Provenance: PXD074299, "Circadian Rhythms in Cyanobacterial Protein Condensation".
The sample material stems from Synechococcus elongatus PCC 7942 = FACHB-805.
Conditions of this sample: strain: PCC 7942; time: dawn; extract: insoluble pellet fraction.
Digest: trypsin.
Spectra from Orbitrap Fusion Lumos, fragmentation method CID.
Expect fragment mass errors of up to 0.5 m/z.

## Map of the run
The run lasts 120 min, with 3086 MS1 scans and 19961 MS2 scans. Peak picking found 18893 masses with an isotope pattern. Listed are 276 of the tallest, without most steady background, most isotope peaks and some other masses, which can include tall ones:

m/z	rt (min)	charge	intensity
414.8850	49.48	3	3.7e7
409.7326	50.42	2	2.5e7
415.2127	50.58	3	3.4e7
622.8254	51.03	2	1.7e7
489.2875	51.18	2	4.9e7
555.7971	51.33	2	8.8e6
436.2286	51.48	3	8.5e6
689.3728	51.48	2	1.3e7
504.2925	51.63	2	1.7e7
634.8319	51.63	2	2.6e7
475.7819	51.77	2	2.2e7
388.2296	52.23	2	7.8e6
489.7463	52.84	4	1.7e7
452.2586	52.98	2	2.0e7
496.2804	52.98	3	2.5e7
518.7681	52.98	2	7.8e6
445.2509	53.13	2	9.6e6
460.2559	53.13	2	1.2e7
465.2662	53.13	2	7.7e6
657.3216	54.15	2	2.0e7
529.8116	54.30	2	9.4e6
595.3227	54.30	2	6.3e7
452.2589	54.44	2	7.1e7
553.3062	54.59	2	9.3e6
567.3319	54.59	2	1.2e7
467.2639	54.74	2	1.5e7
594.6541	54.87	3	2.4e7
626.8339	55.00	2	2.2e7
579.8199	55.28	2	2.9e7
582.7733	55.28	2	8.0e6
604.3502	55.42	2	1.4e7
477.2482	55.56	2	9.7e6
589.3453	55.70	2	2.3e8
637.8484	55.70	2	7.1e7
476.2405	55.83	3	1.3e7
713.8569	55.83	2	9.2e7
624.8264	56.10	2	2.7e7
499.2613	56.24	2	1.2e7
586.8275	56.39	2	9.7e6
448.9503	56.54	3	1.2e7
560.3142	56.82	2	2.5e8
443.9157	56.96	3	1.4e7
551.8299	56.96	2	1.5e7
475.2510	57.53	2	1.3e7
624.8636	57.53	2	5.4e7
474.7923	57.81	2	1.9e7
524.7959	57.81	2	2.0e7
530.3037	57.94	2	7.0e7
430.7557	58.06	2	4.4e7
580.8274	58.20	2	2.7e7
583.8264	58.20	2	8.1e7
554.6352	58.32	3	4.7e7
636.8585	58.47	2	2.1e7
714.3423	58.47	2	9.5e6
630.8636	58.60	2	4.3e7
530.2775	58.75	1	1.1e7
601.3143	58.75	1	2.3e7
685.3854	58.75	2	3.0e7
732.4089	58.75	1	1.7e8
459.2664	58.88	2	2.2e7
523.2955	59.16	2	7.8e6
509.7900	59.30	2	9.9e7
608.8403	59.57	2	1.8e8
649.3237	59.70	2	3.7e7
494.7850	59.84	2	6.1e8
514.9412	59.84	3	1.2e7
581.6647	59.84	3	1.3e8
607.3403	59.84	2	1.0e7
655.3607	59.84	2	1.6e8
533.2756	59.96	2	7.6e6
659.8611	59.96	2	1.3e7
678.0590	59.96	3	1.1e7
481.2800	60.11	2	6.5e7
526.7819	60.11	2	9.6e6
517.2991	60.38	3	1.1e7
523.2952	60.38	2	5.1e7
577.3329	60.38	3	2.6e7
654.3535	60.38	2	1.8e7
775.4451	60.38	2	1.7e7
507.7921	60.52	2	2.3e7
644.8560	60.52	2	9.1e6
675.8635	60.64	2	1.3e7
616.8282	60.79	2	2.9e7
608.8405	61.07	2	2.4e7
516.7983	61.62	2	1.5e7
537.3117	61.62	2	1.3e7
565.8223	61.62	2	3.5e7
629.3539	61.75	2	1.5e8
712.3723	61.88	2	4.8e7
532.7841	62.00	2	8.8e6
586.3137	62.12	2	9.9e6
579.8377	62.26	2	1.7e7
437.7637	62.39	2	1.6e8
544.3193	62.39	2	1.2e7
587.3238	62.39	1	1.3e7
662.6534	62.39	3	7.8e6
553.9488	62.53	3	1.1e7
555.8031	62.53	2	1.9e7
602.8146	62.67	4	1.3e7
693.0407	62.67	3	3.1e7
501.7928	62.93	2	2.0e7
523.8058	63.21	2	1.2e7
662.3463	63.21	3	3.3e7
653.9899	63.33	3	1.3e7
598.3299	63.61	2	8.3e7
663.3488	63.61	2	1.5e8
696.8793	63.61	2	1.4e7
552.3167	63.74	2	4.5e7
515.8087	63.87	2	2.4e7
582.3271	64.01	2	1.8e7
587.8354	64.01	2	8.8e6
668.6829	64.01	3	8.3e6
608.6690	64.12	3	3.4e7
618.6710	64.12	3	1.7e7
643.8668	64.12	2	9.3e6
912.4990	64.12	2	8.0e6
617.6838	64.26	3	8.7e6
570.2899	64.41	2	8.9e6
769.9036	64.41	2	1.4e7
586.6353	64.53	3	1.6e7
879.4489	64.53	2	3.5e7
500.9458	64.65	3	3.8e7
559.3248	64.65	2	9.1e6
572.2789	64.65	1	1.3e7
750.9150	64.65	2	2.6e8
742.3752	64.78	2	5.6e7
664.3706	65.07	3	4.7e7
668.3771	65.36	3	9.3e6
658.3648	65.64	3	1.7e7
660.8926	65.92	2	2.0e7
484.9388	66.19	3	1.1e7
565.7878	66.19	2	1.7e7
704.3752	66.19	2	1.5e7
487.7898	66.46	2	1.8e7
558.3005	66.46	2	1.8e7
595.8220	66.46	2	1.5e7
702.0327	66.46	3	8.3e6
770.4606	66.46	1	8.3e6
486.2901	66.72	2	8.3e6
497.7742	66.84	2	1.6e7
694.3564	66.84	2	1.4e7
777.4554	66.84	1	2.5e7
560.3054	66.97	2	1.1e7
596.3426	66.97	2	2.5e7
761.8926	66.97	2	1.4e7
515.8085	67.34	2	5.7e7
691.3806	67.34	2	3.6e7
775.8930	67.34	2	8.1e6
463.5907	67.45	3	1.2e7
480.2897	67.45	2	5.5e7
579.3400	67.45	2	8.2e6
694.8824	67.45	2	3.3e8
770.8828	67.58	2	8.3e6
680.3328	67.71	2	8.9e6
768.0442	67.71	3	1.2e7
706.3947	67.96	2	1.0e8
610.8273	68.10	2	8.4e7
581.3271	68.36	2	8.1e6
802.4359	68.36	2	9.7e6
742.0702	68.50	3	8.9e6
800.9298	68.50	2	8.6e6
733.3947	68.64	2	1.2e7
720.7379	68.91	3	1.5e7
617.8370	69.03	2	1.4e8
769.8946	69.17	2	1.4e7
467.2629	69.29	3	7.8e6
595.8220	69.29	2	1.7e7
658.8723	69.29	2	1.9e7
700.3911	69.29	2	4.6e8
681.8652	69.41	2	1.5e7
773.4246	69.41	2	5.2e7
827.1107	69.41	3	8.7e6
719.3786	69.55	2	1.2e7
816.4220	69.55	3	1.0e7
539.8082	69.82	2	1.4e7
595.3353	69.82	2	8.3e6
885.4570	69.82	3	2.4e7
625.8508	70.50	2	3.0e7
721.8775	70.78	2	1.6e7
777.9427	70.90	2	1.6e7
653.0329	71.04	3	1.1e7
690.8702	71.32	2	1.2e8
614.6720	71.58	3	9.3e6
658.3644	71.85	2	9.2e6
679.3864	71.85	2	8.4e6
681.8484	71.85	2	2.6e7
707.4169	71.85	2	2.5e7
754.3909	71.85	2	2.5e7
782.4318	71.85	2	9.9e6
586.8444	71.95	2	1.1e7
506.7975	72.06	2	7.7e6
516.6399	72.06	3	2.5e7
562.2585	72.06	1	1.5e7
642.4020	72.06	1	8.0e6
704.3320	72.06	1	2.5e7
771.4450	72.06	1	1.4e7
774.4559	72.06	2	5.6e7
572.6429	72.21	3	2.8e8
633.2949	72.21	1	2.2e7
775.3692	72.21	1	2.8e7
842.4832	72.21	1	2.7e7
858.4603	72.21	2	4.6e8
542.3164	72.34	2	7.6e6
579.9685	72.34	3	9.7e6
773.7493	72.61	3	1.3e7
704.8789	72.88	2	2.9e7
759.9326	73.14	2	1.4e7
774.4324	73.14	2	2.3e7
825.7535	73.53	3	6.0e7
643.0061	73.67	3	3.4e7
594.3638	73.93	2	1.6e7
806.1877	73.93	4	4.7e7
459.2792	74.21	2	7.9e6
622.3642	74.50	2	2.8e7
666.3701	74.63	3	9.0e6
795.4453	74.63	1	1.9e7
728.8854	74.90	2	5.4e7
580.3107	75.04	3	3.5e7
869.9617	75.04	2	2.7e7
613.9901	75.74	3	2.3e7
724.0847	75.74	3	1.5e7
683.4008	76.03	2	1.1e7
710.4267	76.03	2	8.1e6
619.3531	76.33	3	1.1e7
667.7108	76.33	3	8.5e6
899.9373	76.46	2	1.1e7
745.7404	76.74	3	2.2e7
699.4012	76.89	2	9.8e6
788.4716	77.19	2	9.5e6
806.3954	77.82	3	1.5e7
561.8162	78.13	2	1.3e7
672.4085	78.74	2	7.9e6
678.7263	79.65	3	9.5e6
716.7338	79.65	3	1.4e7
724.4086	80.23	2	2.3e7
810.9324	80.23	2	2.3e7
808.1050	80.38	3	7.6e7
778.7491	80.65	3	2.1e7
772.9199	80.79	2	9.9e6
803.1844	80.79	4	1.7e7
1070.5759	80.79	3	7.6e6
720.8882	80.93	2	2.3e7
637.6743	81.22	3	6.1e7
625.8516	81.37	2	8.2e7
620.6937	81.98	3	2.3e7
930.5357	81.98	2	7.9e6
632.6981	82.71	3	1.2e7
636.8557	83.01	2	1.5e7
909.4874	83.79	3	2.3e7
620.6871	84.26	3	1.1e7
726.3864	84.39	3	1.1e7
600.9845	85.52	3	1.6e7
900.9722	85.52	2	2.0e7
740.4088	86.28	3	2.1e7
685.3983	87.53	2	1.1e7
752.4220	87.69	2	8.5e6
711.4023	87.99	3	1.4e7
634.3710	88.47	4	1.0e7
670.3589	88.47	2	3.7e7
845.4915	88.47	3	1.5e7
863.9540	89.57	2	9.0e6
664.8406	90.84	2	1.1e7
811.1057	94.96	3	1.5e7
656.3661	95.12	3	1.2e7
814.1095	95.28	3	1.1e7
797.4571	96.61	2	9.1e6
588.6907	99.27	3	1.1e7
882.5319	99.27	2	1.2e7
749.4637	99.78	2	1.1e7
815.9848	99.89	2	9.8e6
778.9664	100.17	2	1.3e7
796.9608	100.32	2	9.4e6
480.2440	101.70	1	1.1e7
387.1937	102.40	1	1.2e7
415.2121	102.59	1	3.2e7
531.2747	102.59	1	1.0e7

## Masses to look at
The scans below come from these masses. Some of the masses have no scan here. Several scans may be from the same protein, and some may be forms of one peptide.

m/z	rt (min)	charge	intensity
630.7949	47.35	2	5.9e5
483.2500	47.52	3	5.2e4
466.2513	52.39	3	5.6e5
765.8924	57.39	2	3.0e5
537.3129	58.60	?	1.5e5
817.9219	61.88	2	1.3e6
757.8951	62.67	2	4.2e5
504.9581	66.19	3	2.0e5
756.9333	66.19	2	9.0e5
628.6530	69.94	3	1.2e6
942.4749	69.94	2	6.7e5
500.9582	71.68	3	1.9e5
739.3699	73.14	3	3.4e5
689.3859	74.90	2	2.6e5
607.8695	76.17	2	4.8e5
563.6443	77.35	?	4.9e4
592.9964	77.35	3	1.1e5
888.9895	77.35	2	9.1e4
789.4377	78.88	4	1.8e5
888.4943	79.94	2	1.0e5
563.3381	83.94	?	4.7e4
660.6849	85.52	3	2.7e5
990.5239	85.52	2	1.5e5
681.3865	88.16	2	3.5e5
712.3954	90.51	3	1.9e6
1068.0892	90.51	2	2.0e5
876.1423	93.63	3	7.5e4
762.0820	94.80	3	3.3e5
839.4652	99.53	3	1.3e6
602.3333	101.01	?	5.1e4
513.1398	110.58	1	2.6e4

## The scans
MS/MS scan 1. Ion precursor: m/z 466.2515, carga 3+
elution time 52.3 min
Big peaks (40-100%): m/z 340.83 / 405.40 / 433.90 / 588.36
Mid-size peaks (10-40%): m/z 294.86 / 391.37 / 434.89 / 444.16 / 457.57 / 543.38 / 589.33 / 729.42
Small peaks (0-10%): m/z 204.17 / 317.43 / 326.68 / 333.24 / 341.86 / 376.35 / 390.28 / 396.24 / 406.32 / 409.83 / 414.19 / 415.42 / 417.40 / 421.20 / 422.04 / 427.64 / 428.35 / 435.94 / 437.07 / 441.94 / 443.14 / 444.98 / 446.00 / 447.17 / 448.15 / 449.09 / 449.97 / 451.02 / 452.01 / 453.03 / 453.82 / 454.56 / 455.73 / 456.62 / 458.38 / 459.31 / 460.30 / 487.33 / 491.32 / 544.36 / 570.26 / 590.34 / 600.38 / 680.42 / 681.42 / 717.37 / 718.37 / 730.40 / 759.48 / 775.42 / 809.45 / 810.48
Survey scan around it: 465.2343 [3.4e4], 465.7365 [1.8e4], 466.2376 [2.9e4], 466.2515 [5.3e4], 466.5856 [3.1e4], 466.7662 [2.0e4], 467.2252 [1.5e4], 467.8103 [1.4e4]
Peptide matches:
1. [TMT6plex]-ALEHEPTSQR	very strong
From: Porphobilinogen deaminase (hemC, Q31PM2)
Interpreted peaks: 294.86: y5 2+ | 340.83: b4 2+ | 390.28: y3 | 405.40: b5 2+ | 453.82: b6 2+ | 491.32: y4 | 543.38: b3 | 544.36: b3 iso1 | 588.36: y5 | 589.33: y5 iso1 | 680.42: b4 | 681.42: b4 iso1 | 717.37: y6 | 718.37: y6 iso1 | 809.45: b5 | 810.48: b5 iso1

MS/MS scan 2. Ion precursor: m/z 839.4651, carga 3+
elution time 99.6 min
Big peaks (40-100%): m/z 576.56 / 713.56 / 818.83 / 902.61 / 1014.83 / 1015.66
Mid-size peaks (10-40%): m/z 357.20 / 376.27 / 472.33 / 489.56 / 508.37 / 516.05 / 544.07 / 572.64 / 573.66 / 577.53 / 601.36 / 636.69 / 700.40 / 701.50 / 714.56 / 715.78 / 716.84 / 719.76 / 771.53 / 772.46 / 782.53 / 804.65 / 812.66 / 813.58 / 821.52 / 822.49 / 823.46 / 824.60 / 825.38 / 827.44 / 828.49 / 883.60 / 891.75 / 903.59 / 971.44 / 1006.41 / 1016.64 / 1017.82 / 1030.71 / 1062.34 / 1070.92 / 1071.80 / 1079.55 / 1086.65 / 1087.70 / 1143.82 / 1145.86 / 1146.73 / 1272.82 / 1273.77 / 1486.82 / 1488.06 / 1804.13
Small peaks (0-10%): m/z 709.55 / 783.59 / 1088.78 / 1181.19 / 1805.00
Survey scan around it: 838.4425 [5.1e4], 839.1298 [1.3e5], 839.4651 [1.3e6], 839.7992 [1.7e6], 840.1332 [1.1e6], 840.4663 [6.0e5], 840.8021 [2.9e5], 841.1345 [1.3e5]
Peptide matches:
1. [TMT6plex]-ELEVAMLAGEVDFAVHSLK[TMT6plex]	very strong
From: Porphobilinogen deaminase (hemC, Q31PM2)
Interpreted peaks: 376.27: y1 | 472.33: b2 | 489.56: y2 | 516.05: y7 2+ | 544.07: b8 2+ | 572.64: b9 2+ | 576.56: y3 | 577.53: y3 iso1 | 601.36: b3 | 700.40: b4 | 713.56: y4 | 714.56: y4 iso1 | 771.53: b5 | 772.46: b5 iso1 | 812.66: y5 | 813.58: y5 iso1 | 883.60: y6 | 902.61: b6 or b15 2+ | 971.44: b16 2+ | 1014.83: b17 2+ | 1030.71: y7 | 1062.34: b18-H2O 2+ | 1070.92: y18-H2O 2+ or b18 2+ | 1079.55: y18 2+ | 1086.65: b8 | 1087.70: b8 iso1 | 1143.82: b9 | 1145.86: y8 | 1146.73: y8 iso1 | 1272.82: b10 | 1273.77: b10 iso1 | 1486.82: b12 | 1804.13: b15 | 1805.00: b15 iso1

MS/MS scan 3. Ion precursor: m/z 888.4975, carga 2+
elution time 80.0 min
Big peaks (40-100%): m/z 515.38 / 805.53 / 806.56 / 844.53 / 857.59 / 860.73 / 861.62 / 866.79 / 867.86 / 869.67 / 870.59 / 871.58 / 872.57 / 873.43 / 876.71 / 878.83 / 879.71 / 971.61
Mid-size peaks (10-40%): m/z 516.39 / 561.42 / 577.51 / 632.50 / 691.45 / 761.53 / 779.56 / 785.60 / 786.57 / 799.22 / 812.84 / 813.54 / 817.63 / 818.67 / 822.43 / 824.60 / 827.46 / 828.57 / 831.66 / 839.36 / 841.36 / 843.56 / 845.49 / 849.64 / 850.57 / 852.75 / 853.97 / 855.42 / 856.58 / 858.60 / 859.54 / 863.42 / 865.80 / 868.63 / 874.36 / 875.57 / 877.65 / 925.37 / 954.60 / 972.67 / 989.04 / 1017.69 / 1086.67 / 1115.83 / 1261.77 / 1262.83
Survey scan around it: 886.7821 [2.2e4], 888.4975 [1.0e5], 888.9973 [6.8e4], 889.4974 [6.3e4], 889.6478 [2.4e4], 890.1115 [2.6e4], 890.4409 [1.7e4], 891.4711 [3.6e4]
Peptide matches:
1. [TMT6plex]-SLFIDQVNDGLVAR	weak
From: ATP-dependent zinc metalloprotease FtsH (ftsH, Q31NM5), if the peptide is right
Interpreted peaks: 515.38: y5 | 516.39: y5 iso1 | 577.51: b3 | 805.53: b5 | 806.56: b5 iso1 | 843.56: y8 | 954.60: y9-NH3 | 971.61: y9 | 972.67: y9 iso1 | 1086.67: y10 | 1261.77: b9 | 1262.83: b9 iso1

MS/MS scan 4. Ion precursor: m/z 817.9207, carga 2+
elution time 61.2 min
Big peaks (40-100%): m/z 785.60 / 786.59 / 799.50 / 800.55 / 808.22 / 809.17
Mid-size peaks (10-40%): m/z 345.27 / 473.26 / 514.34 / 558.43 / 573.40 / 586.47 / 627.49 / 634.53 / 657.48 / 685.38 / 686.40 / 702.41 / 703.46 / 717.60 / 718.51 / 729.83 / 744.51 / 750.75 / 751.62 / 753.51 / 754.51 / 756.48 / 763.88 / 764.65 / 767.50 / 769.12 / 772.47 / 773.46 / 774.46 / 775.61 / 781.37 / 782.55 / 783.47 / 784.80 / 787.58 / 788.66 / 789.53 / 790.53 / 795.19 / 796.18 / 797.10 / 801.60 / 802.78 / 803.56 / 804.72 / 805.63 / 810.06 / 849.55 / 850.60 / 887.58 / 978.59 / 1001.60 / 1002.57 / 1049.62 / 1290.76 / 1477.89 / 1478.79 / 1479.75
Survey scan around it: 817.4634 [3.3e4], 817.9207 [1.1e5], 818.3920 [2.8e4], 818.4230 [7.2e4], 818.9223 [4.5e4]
Peptide matches:
1. [TMT6plex]-DQLAETNPAGAYR	very strong
From: RuBisCO chaperone RbcX (rbcX, Q31N04)
Interpreted peaks: 345.27: b1 | 473.26: b2 | 558.43: a3 | 586.47: b3 | 634.53: y6 | 657.48: b4 | 786.59: b5 | 787.58: b5 iso1 | 809.17: prec-H2O 2+ | 849.55: y8 | 850.60: y8 iso1 | 887.58: b6 | 978.59: y9 | 1001.60: b7 | 1002.57: b7 iso1 | 1049.62: y10 | 1290.76: y12

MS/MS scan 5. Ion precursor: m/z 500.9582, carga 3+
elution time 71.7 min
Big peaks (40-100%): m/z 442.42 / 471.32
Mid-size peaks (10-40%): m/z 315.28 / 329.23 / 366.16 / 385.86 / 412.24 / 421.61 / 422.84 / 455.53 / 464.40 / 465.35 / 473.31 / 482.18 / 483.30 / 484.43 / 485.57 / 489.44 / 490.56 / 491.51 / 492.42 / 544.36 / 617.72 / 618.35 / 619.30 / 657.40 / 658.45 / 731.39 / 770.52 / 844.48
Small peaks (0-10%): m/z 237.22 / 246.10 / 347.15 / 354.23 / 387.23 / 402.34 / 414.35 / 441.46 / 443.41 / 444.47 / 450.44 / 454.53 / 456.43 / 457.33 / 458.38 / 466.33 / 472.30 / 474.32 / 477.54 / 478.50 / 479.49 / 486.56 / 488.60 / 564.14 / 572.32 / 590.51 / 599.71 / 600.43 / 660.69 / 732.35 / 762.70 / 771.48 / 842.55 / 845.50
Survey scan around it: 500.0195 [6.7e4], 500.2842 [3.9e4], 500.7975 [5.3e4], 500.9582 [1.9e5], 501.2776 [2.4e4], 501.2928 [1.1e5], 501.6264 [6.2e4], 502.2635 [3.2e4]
Peptide matches:
1. [TMT6plex]-VNTILIEDAQR	very strong
From: Transcription-repair-coupling factor (mfd, Q31NL3)
Interpreted peaks: 329.23: b1 | 366.16: y6 2+ | 385.86: b5 2+ | 422.84: y7 2+ | 442.42: b6 2+ | 489.44: y4 | 490.56: y4 iso1 | 544.36: b3 | 618.35: y5 | 619.30: y5 iso1 | 657.40: b4 | 658.45: b4 iso1 | 731.39: y6 | 732.35: y6 iso1 | 770.52: b5 | 771.48: b5 iso1 | 844.48: y7 | 845.50: y7 iso1

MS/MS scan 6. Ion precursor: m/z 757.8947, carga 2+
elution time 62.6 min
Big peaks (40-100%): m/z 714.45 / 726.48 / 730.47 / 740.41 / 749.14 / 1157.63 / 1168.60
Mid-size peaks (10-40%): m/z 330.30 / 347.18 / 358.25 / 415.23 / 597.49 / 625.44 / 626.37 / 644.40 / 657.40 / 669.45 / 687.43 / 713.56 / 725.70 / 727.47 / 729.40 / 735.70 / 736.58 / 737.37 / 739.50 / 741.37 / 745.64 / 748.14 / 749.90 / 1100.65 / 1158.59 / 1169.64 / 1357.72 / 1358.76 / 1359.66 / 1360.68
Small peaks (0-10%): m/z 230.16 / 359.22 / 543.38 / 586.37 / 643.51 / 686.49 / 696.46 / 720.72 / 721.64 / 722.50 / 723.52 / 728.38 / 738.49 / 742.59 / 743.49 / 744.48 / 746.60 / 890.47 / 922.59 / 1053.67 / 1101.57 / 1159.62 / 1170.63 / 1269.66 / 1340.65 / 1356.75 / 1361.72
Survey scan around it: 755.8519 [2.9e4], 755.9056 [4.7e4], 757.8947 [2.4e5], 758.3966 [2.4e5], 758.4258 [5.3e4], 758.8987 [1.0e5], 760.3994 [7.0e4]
Peptide matches:
1. [TMT6plex]-QGPLEPAMDTAR	very strong
From: histidine kinase (Synpcc7942_2282, Q31KV7)
Interpreted peaks: 330.30: a1 | 347.18: y3 | 358.25: b1 | 359.22: b1 iso1 | 415.23: b2 | 597.49: a4 | 625.44: b4 | 626.37: b4 iso1 | 726.48: a5 | 736.58: b5-H2O | 749.14: prec-H2O 2+ | 890.47: y8 | 922.59: b7 | 1053.67: b8 | 1100.65: y10 | 1101.57: y10 iso1 | 1157.63: y11 | 1158.59: y11 iso1 | 1168.60: b9 | 1169.64: b9 iso1 | 1269.66: b10 | 1340.65: b11

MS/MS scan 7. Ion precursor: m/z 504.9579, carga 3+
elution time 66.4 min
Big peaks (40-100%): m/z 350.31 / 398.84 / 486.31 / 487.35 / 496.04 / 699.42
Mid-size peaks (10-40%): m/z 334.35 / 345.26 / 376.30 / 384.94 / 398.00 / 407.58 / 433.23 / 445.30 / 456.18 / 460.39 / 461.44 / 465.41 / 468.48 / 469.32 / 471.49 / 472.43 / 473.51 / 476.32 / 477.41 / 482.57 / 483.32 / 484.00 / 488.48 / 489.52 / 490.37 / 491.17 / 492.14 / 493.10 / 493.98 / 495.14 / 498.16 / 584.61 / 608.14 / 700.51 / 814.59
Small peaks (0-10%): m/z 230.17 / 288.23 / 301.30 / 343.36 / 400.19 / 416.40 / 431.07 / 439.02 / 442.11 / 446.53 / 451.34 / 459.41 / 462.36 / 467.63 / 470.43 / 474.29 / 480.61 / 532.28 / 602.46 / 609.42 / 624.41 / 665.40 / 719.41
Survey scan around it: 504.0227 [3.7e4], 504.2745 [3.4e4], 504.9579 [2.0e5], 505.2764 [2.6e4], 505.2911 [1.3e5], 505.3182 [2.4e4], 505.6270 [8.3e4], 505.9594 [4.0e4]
Peptide matches:
1. [TMT6plex]-VALATEPADLQR	strong
From: Biopolymer transport ExbD like protein (Synpcc7942_2428, Q31KG1)
Interpreted peaks: 301.30: a1 | 350.31: y6 2+ | 398.84: b6-H2O 2+ | 416.40: y3 | 465.41: y8 2+ | 602.46: y5 | 699.42: y6 | 700.51: y6 iso1 | 814.59: b6

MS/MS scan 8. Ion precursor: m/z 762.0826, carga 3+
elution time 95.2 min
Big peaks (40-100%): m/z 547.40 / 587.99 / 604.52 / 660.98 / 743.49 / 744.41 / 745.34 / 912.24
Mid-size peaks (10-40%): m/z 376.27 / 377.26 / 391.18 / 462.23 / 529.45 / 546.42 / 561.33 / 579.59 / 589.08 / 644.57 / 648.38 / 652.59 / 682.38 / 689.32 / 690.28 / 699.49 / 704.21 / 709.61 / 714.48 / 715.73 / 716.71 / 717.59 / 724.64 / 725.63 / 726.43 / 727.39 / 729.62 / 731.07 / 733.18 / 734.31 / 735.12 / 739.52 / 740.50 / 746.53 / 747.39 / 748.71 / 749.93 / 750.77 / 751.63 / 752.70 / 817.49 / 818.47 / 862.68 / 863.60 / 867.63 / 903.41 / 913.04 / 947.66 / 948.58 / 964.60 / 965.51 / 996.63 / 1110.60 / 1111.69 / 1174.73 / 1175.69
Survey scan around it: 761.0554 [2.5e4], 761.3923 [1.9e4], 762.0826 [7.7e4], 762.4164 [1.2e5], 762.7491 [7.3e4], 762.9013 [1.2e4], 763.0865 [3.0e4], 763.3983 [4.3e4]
Peptide matches:
1. [TMT6plex]-LWPLQENPLFQQVATDR	very strong
From: histidine kinase (Synpcc7942_2282, Q31KV7)
Interpreted peaks: 391.18: y3 | 462.23: y4 | 529.45: b2 | 561.33: y5 | 587.99: y10 2+ | 604.52: b8 2+ | 660.98: b9 2+ | 689.32: y6 | 690.28: y6 iso1 | 709.61: y12 2+ | 725.63: b10-H2O 2+ | 739.52: b4 | 817.49: y7 | 818.47: y7 iso1 | 862.68: b12 2+ | 867.63: b5 | 912.24: b13 2+ | 947.66: b14 2+ | 964.60: y8 | 965.51: y8 iso1 | 996.63: b6 | 1110.60: b7 | 1111.69: b7 iso1 | 1174.73: y10 | 1175.69: y10 iso1

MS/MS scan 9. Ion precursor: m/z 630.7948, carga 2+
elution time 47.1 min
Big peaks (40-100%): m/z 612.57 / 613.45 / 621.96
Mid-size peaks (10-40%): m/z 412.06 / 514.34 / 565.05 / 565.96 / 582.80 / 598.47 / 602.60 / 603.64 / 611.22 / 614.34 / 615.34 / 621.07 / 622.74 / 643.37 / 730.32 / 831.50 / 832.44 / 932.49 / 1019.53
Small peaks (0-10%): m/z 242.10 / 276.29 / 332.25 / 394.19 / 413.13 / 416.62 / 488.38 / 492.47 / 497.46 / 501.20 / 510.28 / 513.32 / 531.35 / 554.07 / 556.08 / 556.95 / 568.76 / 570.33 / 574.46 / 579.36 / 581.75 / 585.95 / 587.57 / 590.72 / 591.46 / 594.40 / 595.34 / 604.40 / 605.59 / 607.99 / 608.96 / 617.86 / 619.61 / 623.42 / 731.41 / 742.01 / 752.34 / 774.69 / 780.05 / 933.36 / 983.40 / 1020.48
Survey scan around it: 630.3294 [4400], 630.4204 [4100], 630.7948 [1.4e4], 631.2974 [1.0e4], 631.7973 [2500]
Peptide matches:
1. [Acetyl]-AQSTTSETHTR	very strong
From: Fructose-1,6-bisphosphatase class 1 (fbp, Q59943)
Interpreted peaks: 242.10: b2 | 276.29: y2 | 510.28: y9 2+ | 513.32: b5-H2O | 514.34: y4 | 531.35: b5 | 574.46: y10 2+ | 621.96: prec-H2O 2+ | 643.37: y5 | 730.32: y6 or b7-NH3 | 831.50: y7 | 832.44: y7 iso1 | 932.49: y8 | 933.36: y8 iso1 | 1019.53: y9 | 1020.48: y9 iso1

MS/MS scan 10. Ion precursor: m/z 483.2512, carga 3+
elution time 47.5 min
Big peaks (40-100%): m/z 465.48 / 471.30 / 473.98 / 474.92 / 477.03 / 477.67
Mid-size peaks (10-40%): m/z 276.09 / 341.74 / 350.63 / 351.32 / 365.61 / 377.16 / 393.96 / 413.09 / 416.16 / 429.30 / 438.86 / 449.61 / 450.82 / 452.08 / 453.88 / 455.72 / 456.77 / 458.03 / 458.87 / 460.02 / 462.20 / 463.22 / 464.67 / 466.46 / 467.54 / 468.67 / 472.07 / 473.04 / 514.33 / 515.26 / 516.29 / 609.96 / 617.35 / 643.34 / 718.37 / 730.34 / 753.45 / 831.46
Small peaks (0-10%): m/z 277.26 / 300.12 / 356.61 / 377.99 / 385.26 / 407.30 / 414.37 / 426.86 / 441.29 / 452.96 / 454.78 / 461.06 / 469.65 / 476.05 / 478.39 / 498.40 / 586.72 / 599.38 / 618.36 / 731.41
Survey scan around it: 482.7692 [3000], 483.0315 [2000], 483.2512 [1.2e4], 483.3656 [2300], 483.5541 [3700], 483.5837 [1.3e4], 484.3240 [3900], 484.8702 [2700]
Relative to scan 9, the neutral mass is about 187.16 Da heavier. Shared peaks include that scan's y2, y4, y5 and y7. Moved by the same mass: scan 9's b2 to 429.30, b5 to 718.37.
Peptide matches:
1. [TMT6plex]-AQSTTSETHTR	very strong
From: Fructose-1,6-bisphosphatase class 1 (fbp, Q59943)
Interpreted peaks: 276.09: y2 | 356.61: y6-H2O 2+ | 365.61: y6 2+ | 416.16: y7 2+ | 429.30: b2 | 514.33: y4 | 515.26: y4 iso1 | 516.29: b3 | 586.72: b9 2+ | 599.38: b4-H2O | 617.35: b4 | 618.36: b4 iso1 | 643.34: y5 | 718.37: b5 | 730.34: y6 | 731.41: y6 iso1 | 831.46: y7

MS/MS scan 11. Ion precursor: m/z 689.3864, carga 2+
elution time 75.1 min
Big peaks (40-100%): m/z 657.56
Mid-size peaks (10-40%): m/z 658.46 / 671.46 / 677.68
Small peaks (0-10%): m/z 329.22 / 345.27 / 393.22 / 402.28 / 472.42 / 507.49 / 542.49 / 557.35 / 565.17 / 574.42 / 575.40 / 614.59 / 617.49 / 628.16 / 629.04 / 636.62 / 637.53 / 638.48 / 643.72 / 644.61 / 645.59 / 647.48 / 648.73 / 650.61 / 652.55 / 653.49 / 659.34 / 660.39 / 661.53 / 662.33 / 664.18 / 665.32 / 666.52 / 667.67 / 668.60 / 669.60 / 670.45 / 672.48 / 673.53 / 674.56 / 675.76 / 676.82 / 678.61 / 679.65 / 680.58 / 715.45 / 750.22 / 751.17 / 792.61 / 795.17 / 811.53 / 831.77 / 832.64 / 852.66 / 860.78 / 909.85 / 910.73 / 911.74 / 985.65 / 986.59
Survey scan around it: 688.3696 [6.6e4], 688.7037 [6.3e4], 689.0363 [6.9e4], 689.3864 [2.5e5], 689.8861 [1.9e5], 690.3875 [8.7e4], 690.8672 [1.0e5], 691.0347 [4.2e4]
Peptide matches:
1. [TMT6plex]-DIVTVLDAM[Oxidation]R	strong
From: Biopolymer transport ExbD like protein (Synpcc7942_2428, Q31KG1)
Interpreted peaks: 393.22: y3 | 557.35: b3 | 680.58: prec-H2O 2+ | 985.65: b7 | 986.59: b7 iso1

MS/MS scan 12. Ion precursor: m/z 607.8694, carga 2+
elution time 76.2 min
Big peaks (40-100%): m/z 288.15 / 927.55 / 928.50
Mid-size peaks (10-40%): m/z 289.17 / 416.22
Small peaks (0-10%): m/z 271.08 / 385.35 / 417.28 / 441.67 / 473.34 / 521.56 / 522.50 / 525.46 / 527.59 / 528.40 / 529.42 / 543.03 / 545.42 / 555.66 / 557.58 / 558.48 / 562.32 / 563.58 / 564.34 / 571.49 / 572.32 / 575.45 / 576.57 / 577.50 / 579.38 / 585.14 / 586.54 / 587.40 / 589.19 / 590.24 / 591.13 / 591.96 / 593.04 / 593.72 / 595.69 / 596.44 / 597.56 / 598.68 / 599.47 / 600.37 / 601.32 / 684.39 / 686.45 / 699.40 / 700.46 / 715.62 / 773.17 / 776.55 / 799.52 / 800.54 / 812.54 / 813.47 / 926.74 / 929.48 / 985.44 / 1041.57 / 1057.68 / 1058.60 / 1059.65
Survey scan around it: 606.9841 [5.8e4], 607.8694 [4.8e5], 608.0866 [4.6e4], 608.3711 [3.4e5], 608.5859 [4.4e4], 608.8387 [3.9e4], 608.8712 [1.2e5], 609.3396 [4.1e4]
Peptide matches:
1. [TMT6plex]-ADLAVIDLR	very strong
From: CARDB domain-containing protein (Synpcc7942_1445, Q31N94)
Interpreted peaks: 288.15: y2 | 416.22: b2 | 417.28: b2 iso1 | 529.42: b3 | 598.68: prec-H2O 2+ | 600.37: b4 | 686.45: y6 | 699.40: b5 | 700.46: b5 iso1 | 799.52: y7 | 800.54: y7 iso1 | 812.54: b6 | 813.47: b6 iso1 | 927.55: b7 | 928.50: b7 iso1

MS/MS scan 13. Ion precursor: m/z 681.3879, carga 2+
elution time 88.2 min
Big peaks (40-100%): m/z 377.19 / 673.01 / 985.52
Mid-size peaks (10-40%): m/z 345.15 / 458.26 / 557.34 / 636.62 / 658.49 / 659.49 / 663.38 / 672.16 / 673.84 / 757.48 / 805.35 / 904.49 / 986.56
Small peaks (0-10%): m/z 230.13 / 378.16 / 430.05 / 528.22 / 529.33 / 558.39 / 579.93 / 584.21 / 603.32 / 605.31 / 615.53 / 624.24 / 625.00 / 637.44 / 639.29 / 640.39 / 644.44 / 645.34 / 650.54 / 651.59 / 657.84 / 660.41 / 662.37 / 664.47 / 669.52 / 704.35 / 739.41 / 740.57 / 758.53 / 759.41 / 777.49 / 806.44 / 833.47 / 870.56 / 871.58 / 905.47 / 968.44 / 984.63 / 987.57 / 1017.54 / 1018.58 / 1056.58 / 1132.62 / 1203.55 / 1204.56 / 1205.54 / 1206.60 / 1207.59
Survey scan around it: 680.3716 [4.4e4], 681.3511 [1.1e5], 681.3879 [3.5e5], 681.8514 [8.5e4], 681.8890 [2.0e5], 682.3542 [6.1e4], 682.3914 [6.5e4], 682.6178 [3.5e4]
Relative to scan 11, the neutral mass is about 16.00 Da lighter. The peaks in common include that scan's b3 and b7. Shifted by that mass: scan 11's y3 to 377.19.
Peptide matches:
1. [TMT6plex]-DIVTVLDAMR	very strong
From: Biopolymer transport ExbD like protein (Synpcc7942_2428, Q31KG1)
Interpreted peaks: 345.15: b1 | 377.19: y3 | 378.16: y3 iso1 | 458.26: b2 | 529.33: a3 | 557.34: b3 | 558.39: b3 iso1 | 605.31: y5 | 658.49: b4 | 672.16: prec-H2O 2+ | 704.35: y6 | 739.41: b5-H2O | 740.57: b5-H2O iso1 | 757.48: b5 | 758.53: b5 iso1 | 805.35: y7 | 806.44: y7 iso1 | 870.56: b6 | 871.58: b6 iso1 | 904.49: y8 | 905.47: y8 iso1 | 985.52: b7 | 986.56: b7 iso1 | 1017.54: y9 | 1018.58: y9 iso1 | 1056.58: b8

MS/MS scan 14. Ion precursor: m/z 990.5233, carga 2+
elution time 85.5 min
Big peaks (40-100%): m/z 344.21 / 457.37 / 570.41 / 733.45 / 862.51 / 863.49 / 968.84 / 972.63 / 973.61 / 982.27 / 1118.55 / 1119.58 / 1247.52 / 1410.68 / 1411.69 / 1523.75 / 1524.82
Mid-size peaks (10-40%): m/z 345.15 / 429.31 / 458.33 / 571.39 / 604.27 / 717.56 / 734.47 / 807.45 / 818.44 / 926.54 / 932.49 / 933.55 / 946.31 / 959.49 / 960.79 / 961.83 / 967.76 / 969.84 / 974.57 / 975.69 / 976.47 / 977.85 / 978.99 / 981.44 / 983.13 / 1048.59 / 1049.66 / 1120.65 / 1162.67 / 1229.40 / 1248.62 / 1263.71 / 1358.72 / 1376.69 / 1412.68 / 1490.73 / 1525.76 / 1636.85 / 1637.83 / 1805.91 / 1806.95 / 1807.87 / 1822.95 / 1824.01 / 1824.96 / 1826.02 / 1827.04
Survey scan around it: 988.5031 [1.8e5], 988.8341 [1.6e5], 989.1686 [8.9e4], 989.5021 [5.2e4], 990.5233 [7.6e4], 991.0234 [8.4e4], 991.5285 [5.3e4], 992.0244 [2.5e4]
Peptide matches:
1. [TMT6plex]-NIIYEWNTINSIDR	very strong
From: ANL58 (Synpcc7942_B2655, Q8KUT3)
Interpreted peaks: 344.21: b1 | 429.31: a2 | 457.37: b2 | 458.33: b2 iso1 | 570.41: b3 | 571.39: b3 iso1 | 604.27: y5 | 717.56: y6 | 733.45: b4 | 734.47: b4 iso1 | 818.44: y7 | 862.51: b5 | 863.49: b5 iso1 | 932.49: y8 | 933.55: y8 iso1 | 981.44: prec-H2O 2+ | 1048.59: b6 | 1049.66: b6 iso1 | 1118.55: y9 | 1119.58: y9 iso1 | 1162.67: b7 | 1247.52: y10 | 1248.62: y10 iso1 | 1263.71: b8 | 1358.72: b9-H2O | 1376.69: b9 | 1410.68: y11 | 1411.69: y11 iso1 | 1490.73: b10 | 1523.75: y12 | 1524.82: y12 iso1 | 1636.85: y13 | 1637.83: y13 iso1 | 1805.91: b13 | 1806.95: b13 iso1

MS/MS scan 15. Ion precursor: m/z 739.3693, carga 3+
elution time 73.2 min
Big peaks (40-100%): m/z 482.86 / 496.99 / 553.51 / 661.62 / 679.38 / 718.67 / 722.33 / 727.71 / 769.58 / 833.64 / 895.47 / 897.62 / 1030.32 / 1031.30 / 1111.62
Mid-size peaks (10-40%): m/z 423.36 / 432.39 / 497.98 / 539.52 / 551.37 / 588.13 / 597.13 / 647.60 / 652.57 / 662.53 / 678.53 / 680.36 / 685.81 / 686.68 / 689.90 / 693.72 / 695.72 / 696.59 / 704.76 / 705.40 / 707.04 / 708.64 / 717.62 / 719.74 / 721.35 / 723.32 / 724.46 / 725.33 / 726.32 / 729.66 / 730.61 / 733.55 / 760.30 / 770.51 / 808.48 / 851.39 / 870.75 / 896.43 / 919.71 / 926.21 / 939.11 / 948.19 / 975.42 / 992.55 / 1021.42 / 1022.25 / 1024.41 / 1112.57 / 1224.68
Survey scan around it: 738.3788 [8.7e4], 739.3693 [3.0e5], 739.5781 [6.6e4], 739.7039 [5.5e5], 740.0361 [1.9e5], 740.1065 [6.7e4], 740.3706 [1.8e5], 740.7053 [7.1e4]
Peptide matches:
1. [TMT6plex]-RYWQELSESEQQTFR	very strong
From: dTDP-glucose 4,6-dehydratase (Synpcc7942_2100, Q31LD9)
Interpreted peaks: 423.36: y3 | 432.39: b4 2+ | 496.99: b5 2+ | 551.37: y4 | 553.51: b6 2+ | 597.13: b7 2+ | 652.57: b8-H2O 2+ | 661.62: b8 2+ | 679.38: y5 | 680.36: y5 iso1 | 704.76: b9 2+ | 733.55: prec-H2O 3+ | 769.58: b10 2+ | 808.48: y6 | 833.64: b11 2+ | 895.47: y7 | 896.43: y7 iso1 | 897.62: b12 2+ | 939.11: b13-H2O 2+ | 948.19: b13 2+ | 975.42: b5-NH3 | 992.55: b5 | 1021.42: b14 2+ | 1024.41: y8 | 1111.62: y9 | 1112.57: y9 iso1 | 1224.68: y10

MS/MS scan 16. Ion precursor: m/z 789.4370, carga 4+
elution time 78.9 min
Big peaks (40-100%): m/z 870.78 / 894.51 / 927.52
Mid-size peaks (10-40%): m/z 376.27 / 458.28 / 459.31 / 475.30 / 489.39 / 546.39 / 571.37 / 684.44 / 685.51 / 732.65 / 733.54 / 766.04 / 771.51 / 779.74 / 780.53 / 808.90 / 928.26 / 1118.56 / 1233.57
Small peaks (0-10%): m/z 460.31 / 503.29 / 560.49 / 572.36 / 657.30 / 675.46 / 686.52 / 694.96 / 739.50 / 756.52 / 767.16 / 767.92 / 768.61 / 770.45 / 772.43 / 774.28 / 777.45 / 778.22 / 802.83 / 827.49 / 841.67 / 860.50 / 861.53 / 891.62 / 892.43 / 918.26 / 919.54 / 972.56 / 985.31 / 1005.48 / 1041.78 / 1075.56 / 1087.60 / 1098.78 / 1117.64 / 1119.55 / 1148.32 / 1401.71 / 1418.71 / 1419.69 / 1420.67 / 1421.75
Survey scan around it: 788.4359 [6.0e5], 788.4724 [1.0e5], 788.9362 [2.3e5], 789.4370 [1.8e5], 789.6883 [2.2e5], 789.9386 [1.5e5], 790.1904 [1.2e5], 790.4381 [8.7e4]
Peptide matches:
1. [TMT6plex]-RLSHAGLVDDALGFTGEINVQGEAVK[TMT6plex]	very strong
From: Fructose-1,6-bisphosphatase class 1 (fbp, Q59943)
Interpreted peaks: 376.27: y1 | 458.28: y2-NH3 | 475.30: y2 | 546.39: y3 | 657.30: b17 3+ or y4-H2O | 675.46: y4 | 732.65: y5 | 733.54: y5 iso1 | 739.50: b12 2+ | 766.04: b20 3+ | 777.45: b5-NH3 | 827.49: b22 3+ | 841.67: b14 2+ | 860.50: y6 | 861.53: y6 iso1 | 870.78: b23 3+ | 894.51: b24 3+ | 927.52: b25 3+ | 985.31: b17 2+ | 1041.78: b18 2+ | 1098.78: b19 2+ | 1148.32: b20 2+

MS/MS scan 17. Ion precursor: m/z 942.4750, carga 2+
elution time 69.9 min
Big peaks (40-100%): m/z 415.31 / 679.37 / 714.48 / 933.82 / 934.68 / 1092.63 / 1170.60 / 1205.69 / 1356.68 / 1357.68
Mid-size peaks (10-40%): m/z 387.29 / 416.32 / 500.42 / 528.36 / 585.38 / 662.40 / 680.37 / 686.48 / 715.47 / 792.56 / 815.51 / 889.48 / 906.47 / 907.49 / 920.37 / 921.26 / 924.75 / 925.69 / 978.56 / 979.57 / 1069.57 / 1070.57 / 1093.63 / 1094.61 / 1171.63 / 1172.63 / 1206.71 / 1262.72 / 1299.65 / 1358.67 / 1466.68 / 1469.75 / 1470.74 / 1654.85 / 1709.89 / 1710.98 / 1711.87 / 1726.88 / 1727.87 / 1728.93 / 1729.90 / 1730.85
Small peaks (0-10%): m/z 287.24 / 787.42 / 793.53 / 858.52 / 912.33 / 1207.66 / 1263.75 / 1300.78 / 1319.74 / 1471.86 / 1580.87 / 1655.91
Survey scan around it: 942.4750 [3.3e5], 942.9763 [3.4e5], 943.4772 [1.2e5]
Peptide matches:
1. [TMT6plex]-GQIGETYNIGGFNER	very strong
From: dTDP-glucose 4,6-dehydratase (Synpcc7942_2100, Q31LD9)
Interpreted peaks: 287.24: b1 | 387.29: a2 | 415.31: b2 | 416.32: b2 iso1 | 500.42: a3 | 528.36: b3 | 585.38: b4 | 662.40: y6-NH3 | 679.37: y6 | 680.37: y6 iso1 | 686.48: a5 | 714.48: b5 | 715.47: b5 iso1 | 787.42: a6 | 792.56: y7 | 793.53: y7 iso1 | 815.51: b6 | 889.48: y8-NH3 | 906.47: y8 | 907.49: y8 iso1 | 933.82: prec-H2O 2+ | 978.56: b7 | 979.57: b7 iso1 | 1069.57: y9 | 1070.57: y9 iso1 | 1092.63: b8 | 1093.63: b8 iso1 | 1170.60: y10 | 1171.63: y10 iso1 | 1205.69: b9 | 1206.71: b9 iso1 | 1262.72: b10 | 1263.75: b10 iso1 | 1299.65: y11 | 1300.78: y11 iso1 | 1319.74: b11 | 1356.68: y12 | 1357.68: y12 iso1 | 1466.68: b12 | 1469.75: y13 | 1470.74: y13 iso1 | 1580.87: b13 | 1709.89: b14 | 1710.98: b14 iso1

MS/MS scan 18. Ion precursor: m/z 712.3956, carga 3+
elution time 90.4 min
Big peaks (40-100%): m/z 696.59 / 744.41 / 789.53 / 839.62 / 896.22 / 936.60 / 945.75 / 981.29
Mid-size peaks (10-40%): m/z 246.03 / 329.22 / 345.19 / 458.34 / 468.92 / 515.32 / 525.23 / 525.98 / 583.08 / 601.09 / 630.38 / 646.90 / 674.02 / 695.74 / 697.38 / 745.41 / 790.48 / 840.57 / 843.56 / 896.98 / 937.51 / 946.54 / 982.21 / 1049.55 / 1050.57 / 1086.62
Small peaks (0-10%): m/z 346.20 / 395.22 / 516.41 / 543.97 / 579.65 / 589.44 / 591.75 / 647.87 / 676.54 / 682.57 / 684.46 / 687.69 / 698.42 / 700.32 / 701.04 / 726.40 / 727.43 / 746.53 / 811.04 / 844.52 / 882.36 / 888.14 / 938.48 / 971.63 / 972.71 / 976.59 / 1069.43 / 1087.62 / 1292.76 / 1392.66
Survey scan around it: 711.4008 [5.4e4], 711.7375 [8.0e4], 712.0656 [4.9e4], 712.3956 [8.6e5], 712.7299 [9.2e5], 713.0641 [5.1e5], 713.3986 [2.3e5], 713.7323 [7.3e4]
Peptide matches:
1. [TMT6plex]-VPYSLFIDQVNDGLVAR	very strong
From: ATP-dependent zinc metalloprotease FtsH (ftsH, Q31NM5)
Interpreted peaks: 246.03: y2 | 329.22: b1 | 345.19: y3 | 458.34: y4 | 468.92: b6 2+ | 515.32: y5 | 516.41: y5 iso1 | 543.97: y10 2+ | 583.08: b8 2+ | 589.44: b3 | 630.38: y6 | 646.90: b9 2+ | 674.02: y12 2+ | 676.54: b4 | 696.59: b10 2+ | 726.40: y7-H2O | 727.43: y7-NH3 | 744.41: y7 | 745.41: y7 iso1 | 789.53: b5 | 790.48: b5 iso1 | 811.04: b12 2+ | 839.62: b13 2+ | 843.56: y8 | 844.52: y8 iso1 | 896.22: b14 2+ | 936.60: b6 | 937.51: b6 iso1 | 945.75: b15 2+ | 971.63: y9 | 981.29: b16 2+ | 1049.55: b7 | 1050.57: b7 iso1 | 1069.43: y10-NH3 | 1086.62: y10 | 1087.62: y10 iso1 | 1292.76: b9

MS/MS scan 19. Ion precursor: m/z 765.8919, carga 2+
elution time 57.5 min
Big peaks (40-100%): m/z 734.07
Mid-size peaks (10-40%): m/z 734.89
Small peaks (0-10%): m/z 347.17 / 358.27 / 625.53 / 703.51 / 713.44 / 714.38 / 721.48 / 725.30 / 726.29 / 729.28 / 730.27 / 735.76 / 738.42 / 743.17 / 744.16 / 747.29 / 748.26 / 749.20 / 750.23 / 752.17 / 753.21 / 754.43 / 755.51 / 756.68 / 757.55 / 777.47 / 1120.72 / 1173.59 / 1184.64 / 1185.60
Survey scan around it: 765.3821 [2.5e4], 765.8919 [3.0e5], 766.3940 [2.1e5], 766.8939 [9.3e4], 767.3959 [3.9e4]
Against scan 6, the neutral mass is about 15.99 Da heavier. Recurring here: scan 6's b1 and y3. Shifted by that mass: that scan's b9 to 1184.64.
Peptide matches:
1. [TMT6plex]-QGPLEPAM[Oxidation]DTAR	strong
From: histidine kinase (Synpcc7942_2282, Q31KV7)
Interpreted peaks: 347.17: y3 | 358.27: b1 | 754.43: b5 | 755.51: b5 iso1 | 777.47: y7 | 1184.64: b9 | 1185.60: b9 iso1

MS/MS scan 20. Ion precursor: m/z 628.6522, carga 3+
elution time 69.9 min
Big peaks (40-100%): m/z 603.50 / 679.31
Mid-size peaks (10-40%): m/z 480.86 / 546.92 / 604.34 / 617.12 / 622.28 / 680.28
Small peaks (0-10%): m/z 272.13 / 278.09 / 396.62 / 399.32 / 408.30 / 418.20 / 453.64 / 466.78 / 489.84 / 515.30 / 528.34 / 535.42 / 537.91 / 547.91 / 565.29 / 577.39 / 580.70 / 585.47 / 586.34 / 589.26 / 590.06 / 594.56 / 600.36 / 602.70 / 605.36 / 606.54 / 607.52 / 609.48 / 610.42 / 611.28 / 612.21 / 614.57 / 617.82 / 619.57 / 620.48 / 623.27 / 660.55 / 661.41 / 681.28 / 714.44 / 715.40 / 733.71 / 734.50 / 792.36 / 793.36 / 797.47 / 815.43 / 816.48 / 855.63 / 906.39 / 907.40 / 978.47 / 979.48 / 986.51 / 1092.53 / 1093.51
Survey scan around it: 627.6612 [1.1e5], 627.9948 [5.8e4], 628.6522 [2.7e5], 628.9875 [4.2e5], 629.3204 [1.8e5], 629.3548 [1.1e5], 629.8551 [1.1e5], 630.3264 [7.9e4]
Same neutral mass as scan 17, in a different charge state and at about the same time. Shared peaks include scan 17's b4, b5, b6, b7, b8, y6, y7 and y8.
Peptide matches:
1. [TMT6plex]-GQIGETYNIGGFNER	very strong
From: dTDP-glucose 4,6-dehydratase (Synpcc7942_2100, Q31LD9)
Interpreted peaks: 418.20: y3 | 480.86: b7-H2O 2+ | 489.84: b7 2+ | 528.34: b3 | 535.42: y9 2+ | 546.92: b8 2+ | 565.29: y4 | 585.47: b4 | 594.56: b9-H2O 2+ | 603.50: b9 2+ | 622.28: y5 | 623.27: y5 iso1 | 679.31: y6 | 680.28: y6 iso1 | 714.44: b5 | 715.40: b5 iso1 | 792.36: y7 | 793.36: y7 iso1 | 797.47: b6-H2O | 815.43: b6 | 816.48: b6 iso1 | 906.39: y8 | 907.40: y8 iso1 | 978.47: b7 | 979.48: b7 iso1 | 1092.53: b8 | 1093.51: b8 iso1

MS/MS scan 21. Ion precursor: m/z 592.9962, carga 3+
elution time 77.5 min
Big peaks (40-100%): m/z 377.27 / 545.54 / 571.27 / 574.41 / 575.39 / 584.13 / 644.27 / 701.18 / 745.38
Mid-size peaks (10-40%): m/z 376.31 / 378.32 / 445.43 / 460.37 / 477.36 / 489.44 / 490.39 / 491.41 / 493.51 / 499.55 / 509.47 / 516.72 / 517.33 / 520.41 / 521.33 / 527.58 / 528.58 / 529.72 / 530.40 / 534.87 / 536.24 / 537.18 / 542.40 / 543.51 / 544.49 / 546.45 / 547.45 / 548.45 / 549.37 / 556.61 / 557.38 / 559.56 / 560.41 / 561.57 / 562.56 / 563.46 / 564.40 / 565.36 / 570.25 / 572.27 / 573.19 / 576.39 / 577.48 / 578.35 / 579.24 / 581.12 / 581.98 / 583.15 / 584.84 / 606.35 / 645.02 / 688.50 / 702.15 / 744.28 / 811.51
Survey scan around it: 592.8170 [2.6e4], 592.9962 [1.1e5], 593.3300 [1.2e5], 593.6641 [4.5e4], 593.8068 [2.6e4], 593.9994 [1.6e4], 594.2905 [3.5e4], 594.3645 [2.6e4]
Peptide matches:
1. [TMT6plex]-M[Oxidation]ATELQLGVVLSDR	strong
From: non-specific serine/threonine protein kinase (Synpcc7942_1121, Q31P68)
Interpreted peaks: 377.27: y3 or b1 | 490.39: y4 | 491.41: y4 iso1 | 516.72: b7 2+ | 521.33: a3 | 545.54: b8 2+ | 549.37: b3 | 644.27: b10 2+ | 688.50: y6 | 701.18: y13 2+ or b11 2+ | 745.38: y7

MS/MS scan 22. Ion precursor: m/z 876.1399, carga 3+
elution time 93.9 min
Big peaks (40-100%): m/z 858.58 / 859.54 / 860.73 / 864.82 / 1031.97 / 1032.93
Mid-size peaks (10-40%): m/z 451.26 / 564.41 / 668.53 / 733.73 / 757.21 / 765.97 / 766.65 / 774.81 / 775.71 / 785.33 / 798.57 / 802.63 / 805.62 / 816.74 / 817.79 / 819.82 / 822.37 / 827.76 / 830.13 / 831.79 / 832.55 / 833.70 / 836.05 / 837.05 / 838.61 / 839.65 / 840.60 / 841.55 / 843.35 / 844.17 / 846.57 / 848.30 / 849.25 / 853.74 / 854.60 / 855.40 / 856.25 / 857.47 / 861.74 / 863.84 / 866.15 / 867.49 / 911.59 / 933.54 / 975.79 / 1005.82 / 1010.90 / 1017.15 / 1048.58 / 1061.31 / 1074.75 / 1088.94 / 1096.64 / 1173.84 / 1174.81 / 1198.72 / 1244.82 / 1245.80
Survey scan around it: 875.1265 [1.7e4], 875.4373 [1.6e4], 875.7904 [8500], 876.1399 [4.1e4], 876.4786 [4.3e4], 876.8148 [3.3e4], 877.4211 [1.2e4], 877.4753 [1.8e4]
Peptide matches:
1. [TMT6plex]-LLLVQDYVAGQTYQQILEM[Oxidation]R	very strong
From: non-specific serine/threonine protein kinase (Synpcc7942_1121, Q31P68)
Interpreted peaks: 451.26: y3 | 564.41: y4 | 668.53: b4 | 765.97: b12 2+ | 805.62: y6 | 858.58: y14 2+ | 911.59: b6 or b14 2+ | 933.54: y7 | 975.79: b15 2+ | 1031.97: b16 2+ | 1074.75: b7 | 1088.94: b17 2+ | 1096.64: y8 | 1173.84: b8 | 1174.81: b8 iso1 | 1244.82: b9 | 1245.80: b9 iso1

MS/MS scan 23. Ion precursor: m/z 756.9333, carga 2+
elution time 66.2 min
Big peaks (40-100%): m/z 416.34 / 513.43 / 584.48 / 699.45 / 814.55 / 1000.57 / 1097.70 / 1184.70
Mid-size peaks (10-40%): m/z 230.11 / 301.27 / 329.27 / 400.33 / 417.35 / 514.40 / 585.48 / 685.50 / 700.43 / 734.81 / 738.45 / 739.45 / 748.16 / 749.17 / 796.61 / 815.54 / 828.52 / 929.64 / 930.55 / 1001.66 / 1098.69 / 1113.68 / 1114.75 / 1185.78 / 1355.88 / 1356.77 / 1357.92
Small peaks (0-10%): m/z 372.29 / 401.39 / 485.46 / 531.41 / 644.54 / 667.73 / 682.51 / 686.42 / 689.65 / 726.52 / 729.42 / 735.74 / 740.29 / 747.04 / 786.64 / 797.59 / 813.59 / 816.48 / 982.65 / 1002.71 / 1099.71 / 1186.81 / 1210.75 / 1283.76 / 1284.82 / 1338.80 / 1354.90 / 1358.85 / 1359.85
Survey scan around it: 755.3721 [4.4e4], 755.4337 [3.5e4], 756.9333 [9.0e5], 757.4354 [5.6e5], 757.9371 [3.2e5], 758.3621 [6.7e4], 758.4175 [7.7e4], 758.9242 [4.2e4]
Same neutral mass as scan 7, at another charge and at about the same time. Recurring here: that scan's b6, y3 and y6.
Peptide matches:
1. [TMT6plex]-VALATEPADLQR	very strong
From: Biopolymer transport ExbD like protein (Synpcc7942_2428, Q31KG1)
Interpreted peaks: 301.27: a1 | 329.27: b1 | 372.29: a2 | 400.33: b2 | 401.39: b2 iso1 | 416.34: y3 | 417.35: y3 iso1 | 485.46: a3 | 513.43: b3 | 514.40: b3 iso1 | 531.41: y4 | 584.48: b4 | 585.48: b4 iso1 | 682.51: y6-NH3 | 685.50: b5 | 686.42: b5 iso1 | 699.45: y6 | 700.43: y6 iso1 | 748.16: prec-H2O 2+ | 786.64: a6 | 796.61: b6-H2O | 797.59: b6-H2O iso1 | 814.55: b6 | 815.54: b6 iso1 | 828.52: y7 | 929.64: y8 | 930.55: y8 iso1 | 982.65: b8 | 1000.57: y9 | 1001.66: y9 iso1 | 1097.70: b9 | 1098.69: b9 iso1 | 1113.68: y10 | 1114.75: y10 iso1 | 1184.70: y11 | 1185.78: y11 iso1 | 1210.75: b10 | 1338.80: b11

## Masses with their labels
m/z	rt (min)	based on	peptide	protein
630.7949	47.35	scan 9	[Acetyl]-AQSTTSETHTR	fbp
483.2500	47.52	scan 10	[TMT6plex]-AQSTTSETHTR	fbp
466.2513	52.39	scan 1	[TMT6plex]-ALEHEPTSQR	hemC
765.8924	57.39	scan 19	[TMT6plex]-QGPLEPAM[Oxidation]DTAR	histidine kinase (Q31KV7)
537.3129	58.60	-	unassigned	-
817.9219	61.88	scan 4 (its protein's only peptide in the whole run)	[TMT6plex]-DQLAETNPAGAYR	rbcX (rests on one peptide)
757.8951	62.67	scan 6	[TMT6plex]-QGPLEPAMDTAR	histidine kinase (Q31KV7)
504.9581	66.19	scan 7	[TMT6plex]-VALATEPADLQR	Biopolymer transport ExbD like protein (Q31KG1)
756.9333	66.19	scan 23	[TMT6plex]-VALATEPADLQR	Biopolymer transport ExbD like protein (Q31KG1)
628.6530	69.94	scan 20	[TMT6plex]-GQIGETYNIGGFNER	dTDP-glucose 4,6-dehydratase (Q31LD9)
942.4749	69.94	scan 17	[TMT6plex]-GQIGETYNIGGFNER	dTDP-glucose 4,6-dehydratase (Q31LD9)
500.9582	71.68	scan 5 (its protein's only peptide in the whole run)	[TMT6plex]-VNTILIEDAQR	mfd (rests on one peptide)
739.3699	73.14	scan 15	[TMT6plex]-RYWQELSESEQQTFR	dTDP-glucose 4,6-dehydratase (Q31LD9)
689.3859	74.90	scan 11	[TMT6plex]-DIVTVLDAM[Oxidation]R	Biopolymer transport ExbD like protein (Q31KG1)
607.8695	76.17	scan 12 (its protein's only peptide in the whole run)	[TMT6plex]-ADLAVIDLR	CARDB domain-containing protein (Q31N94) (rests on one peptide)
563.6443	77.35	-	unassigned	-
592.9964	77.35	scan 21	[TMT6plex]-M[Oxidation]ATELQLGVVLSDR	non-specific serine/threonine protein kinase (Q31P68)
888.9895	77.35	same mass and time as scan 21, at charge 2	[TMT6plex]-M[Oxidation]ATELQLGVVLSDR	non-specific serine/threonine protein kinase (Q31P68)
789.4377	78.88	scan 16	[TMT6plex]-RLSHAGLVDDALGFTGEINVQGEAVK[TMT6plex]	fbp
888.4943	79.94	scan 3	[TMT6plex]-SLFIDQVNDGLVAR (only a guess)	ftsH, if the peptide is right
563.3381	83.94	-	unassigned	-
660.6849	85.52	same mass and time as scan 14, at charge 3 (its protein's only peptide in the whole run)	[TMT6plex]-NIIYEWNTINSIDR	ANL58 (Q8KUT3) (rests on one peptide)
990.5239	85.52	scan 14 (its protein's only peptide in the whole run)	[TMT6plex]-NIIYEWNTINSIDR	ANL58 (Q8KUT3) (rests on one peptide)
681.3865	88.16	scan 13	[TMT6plex]-DIVTVLDAMR	Biopolymer transport ExbD like protein (Q31KG1)
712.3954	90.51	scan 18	[TMT6plex]-VPYSLFIDQVNDGLVAR	ftsH
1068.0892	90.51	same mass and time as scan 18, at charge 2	[TMT6plex]-VPYSLFIDQVNDGLVAR	ftsH
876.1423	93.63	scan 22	[TMT6plex]-LLLVQDYVAGQTYQQILEM[Oxidation]R	non-specific serine/threonine protein kinase (Q31P68)
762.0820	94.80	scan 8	[TMT6plex]-LWPLQENPLFQQVATDR	histidine kinase (Q31KV7)
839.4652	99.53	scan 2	[TMT6plex]-ELEVAMLAGEVDFAVHSLK[TMT6plex]	hemC
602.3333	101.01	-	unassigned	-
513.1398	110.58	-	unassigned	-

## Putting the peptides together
- Scans 1 and 2: 2 peptides of Porphobilinogen deaminase (hemC, Q31PM2). These scans cover residues 68-86 and 224-233 of its 320 residues.
- Scans 6, 8 and 19: 2 peptides of histidine kinase (Synpcc7942_2282, Q31KV7). These scans cover residues 132-143 and 294-310 of its 637 residues.
- Scans 7, 11, 13 and 23: 2 peptides of Biopolymer transport ExbD like protein (Synpcc7942_2428, Q31KG1). These scans cover residues 111-120 and 127-138 of its 148 residues.
- Scans 9, 10 and 16: 2 peptides of Fructose-1,6-bisphosphatase class 1 (fbp, Q59943). These scans cover residues 2-12 and 56-81 of its 344 residues.
- Scans 15, 17 and 20: 2 peptides of dTDP-glucose 4,6-dehydratase (Synpcc7942_2100, Q31LD9). These scans cover residues 114-128 and 242-256 of its 357 residues.
- Scans 21 and 22: 2 peptides of non-specific serine/threonine protein kinase (Synpcc7942_1121, Q31P68). These scans cover residues 14-27 and 109-128 of its 719 residues.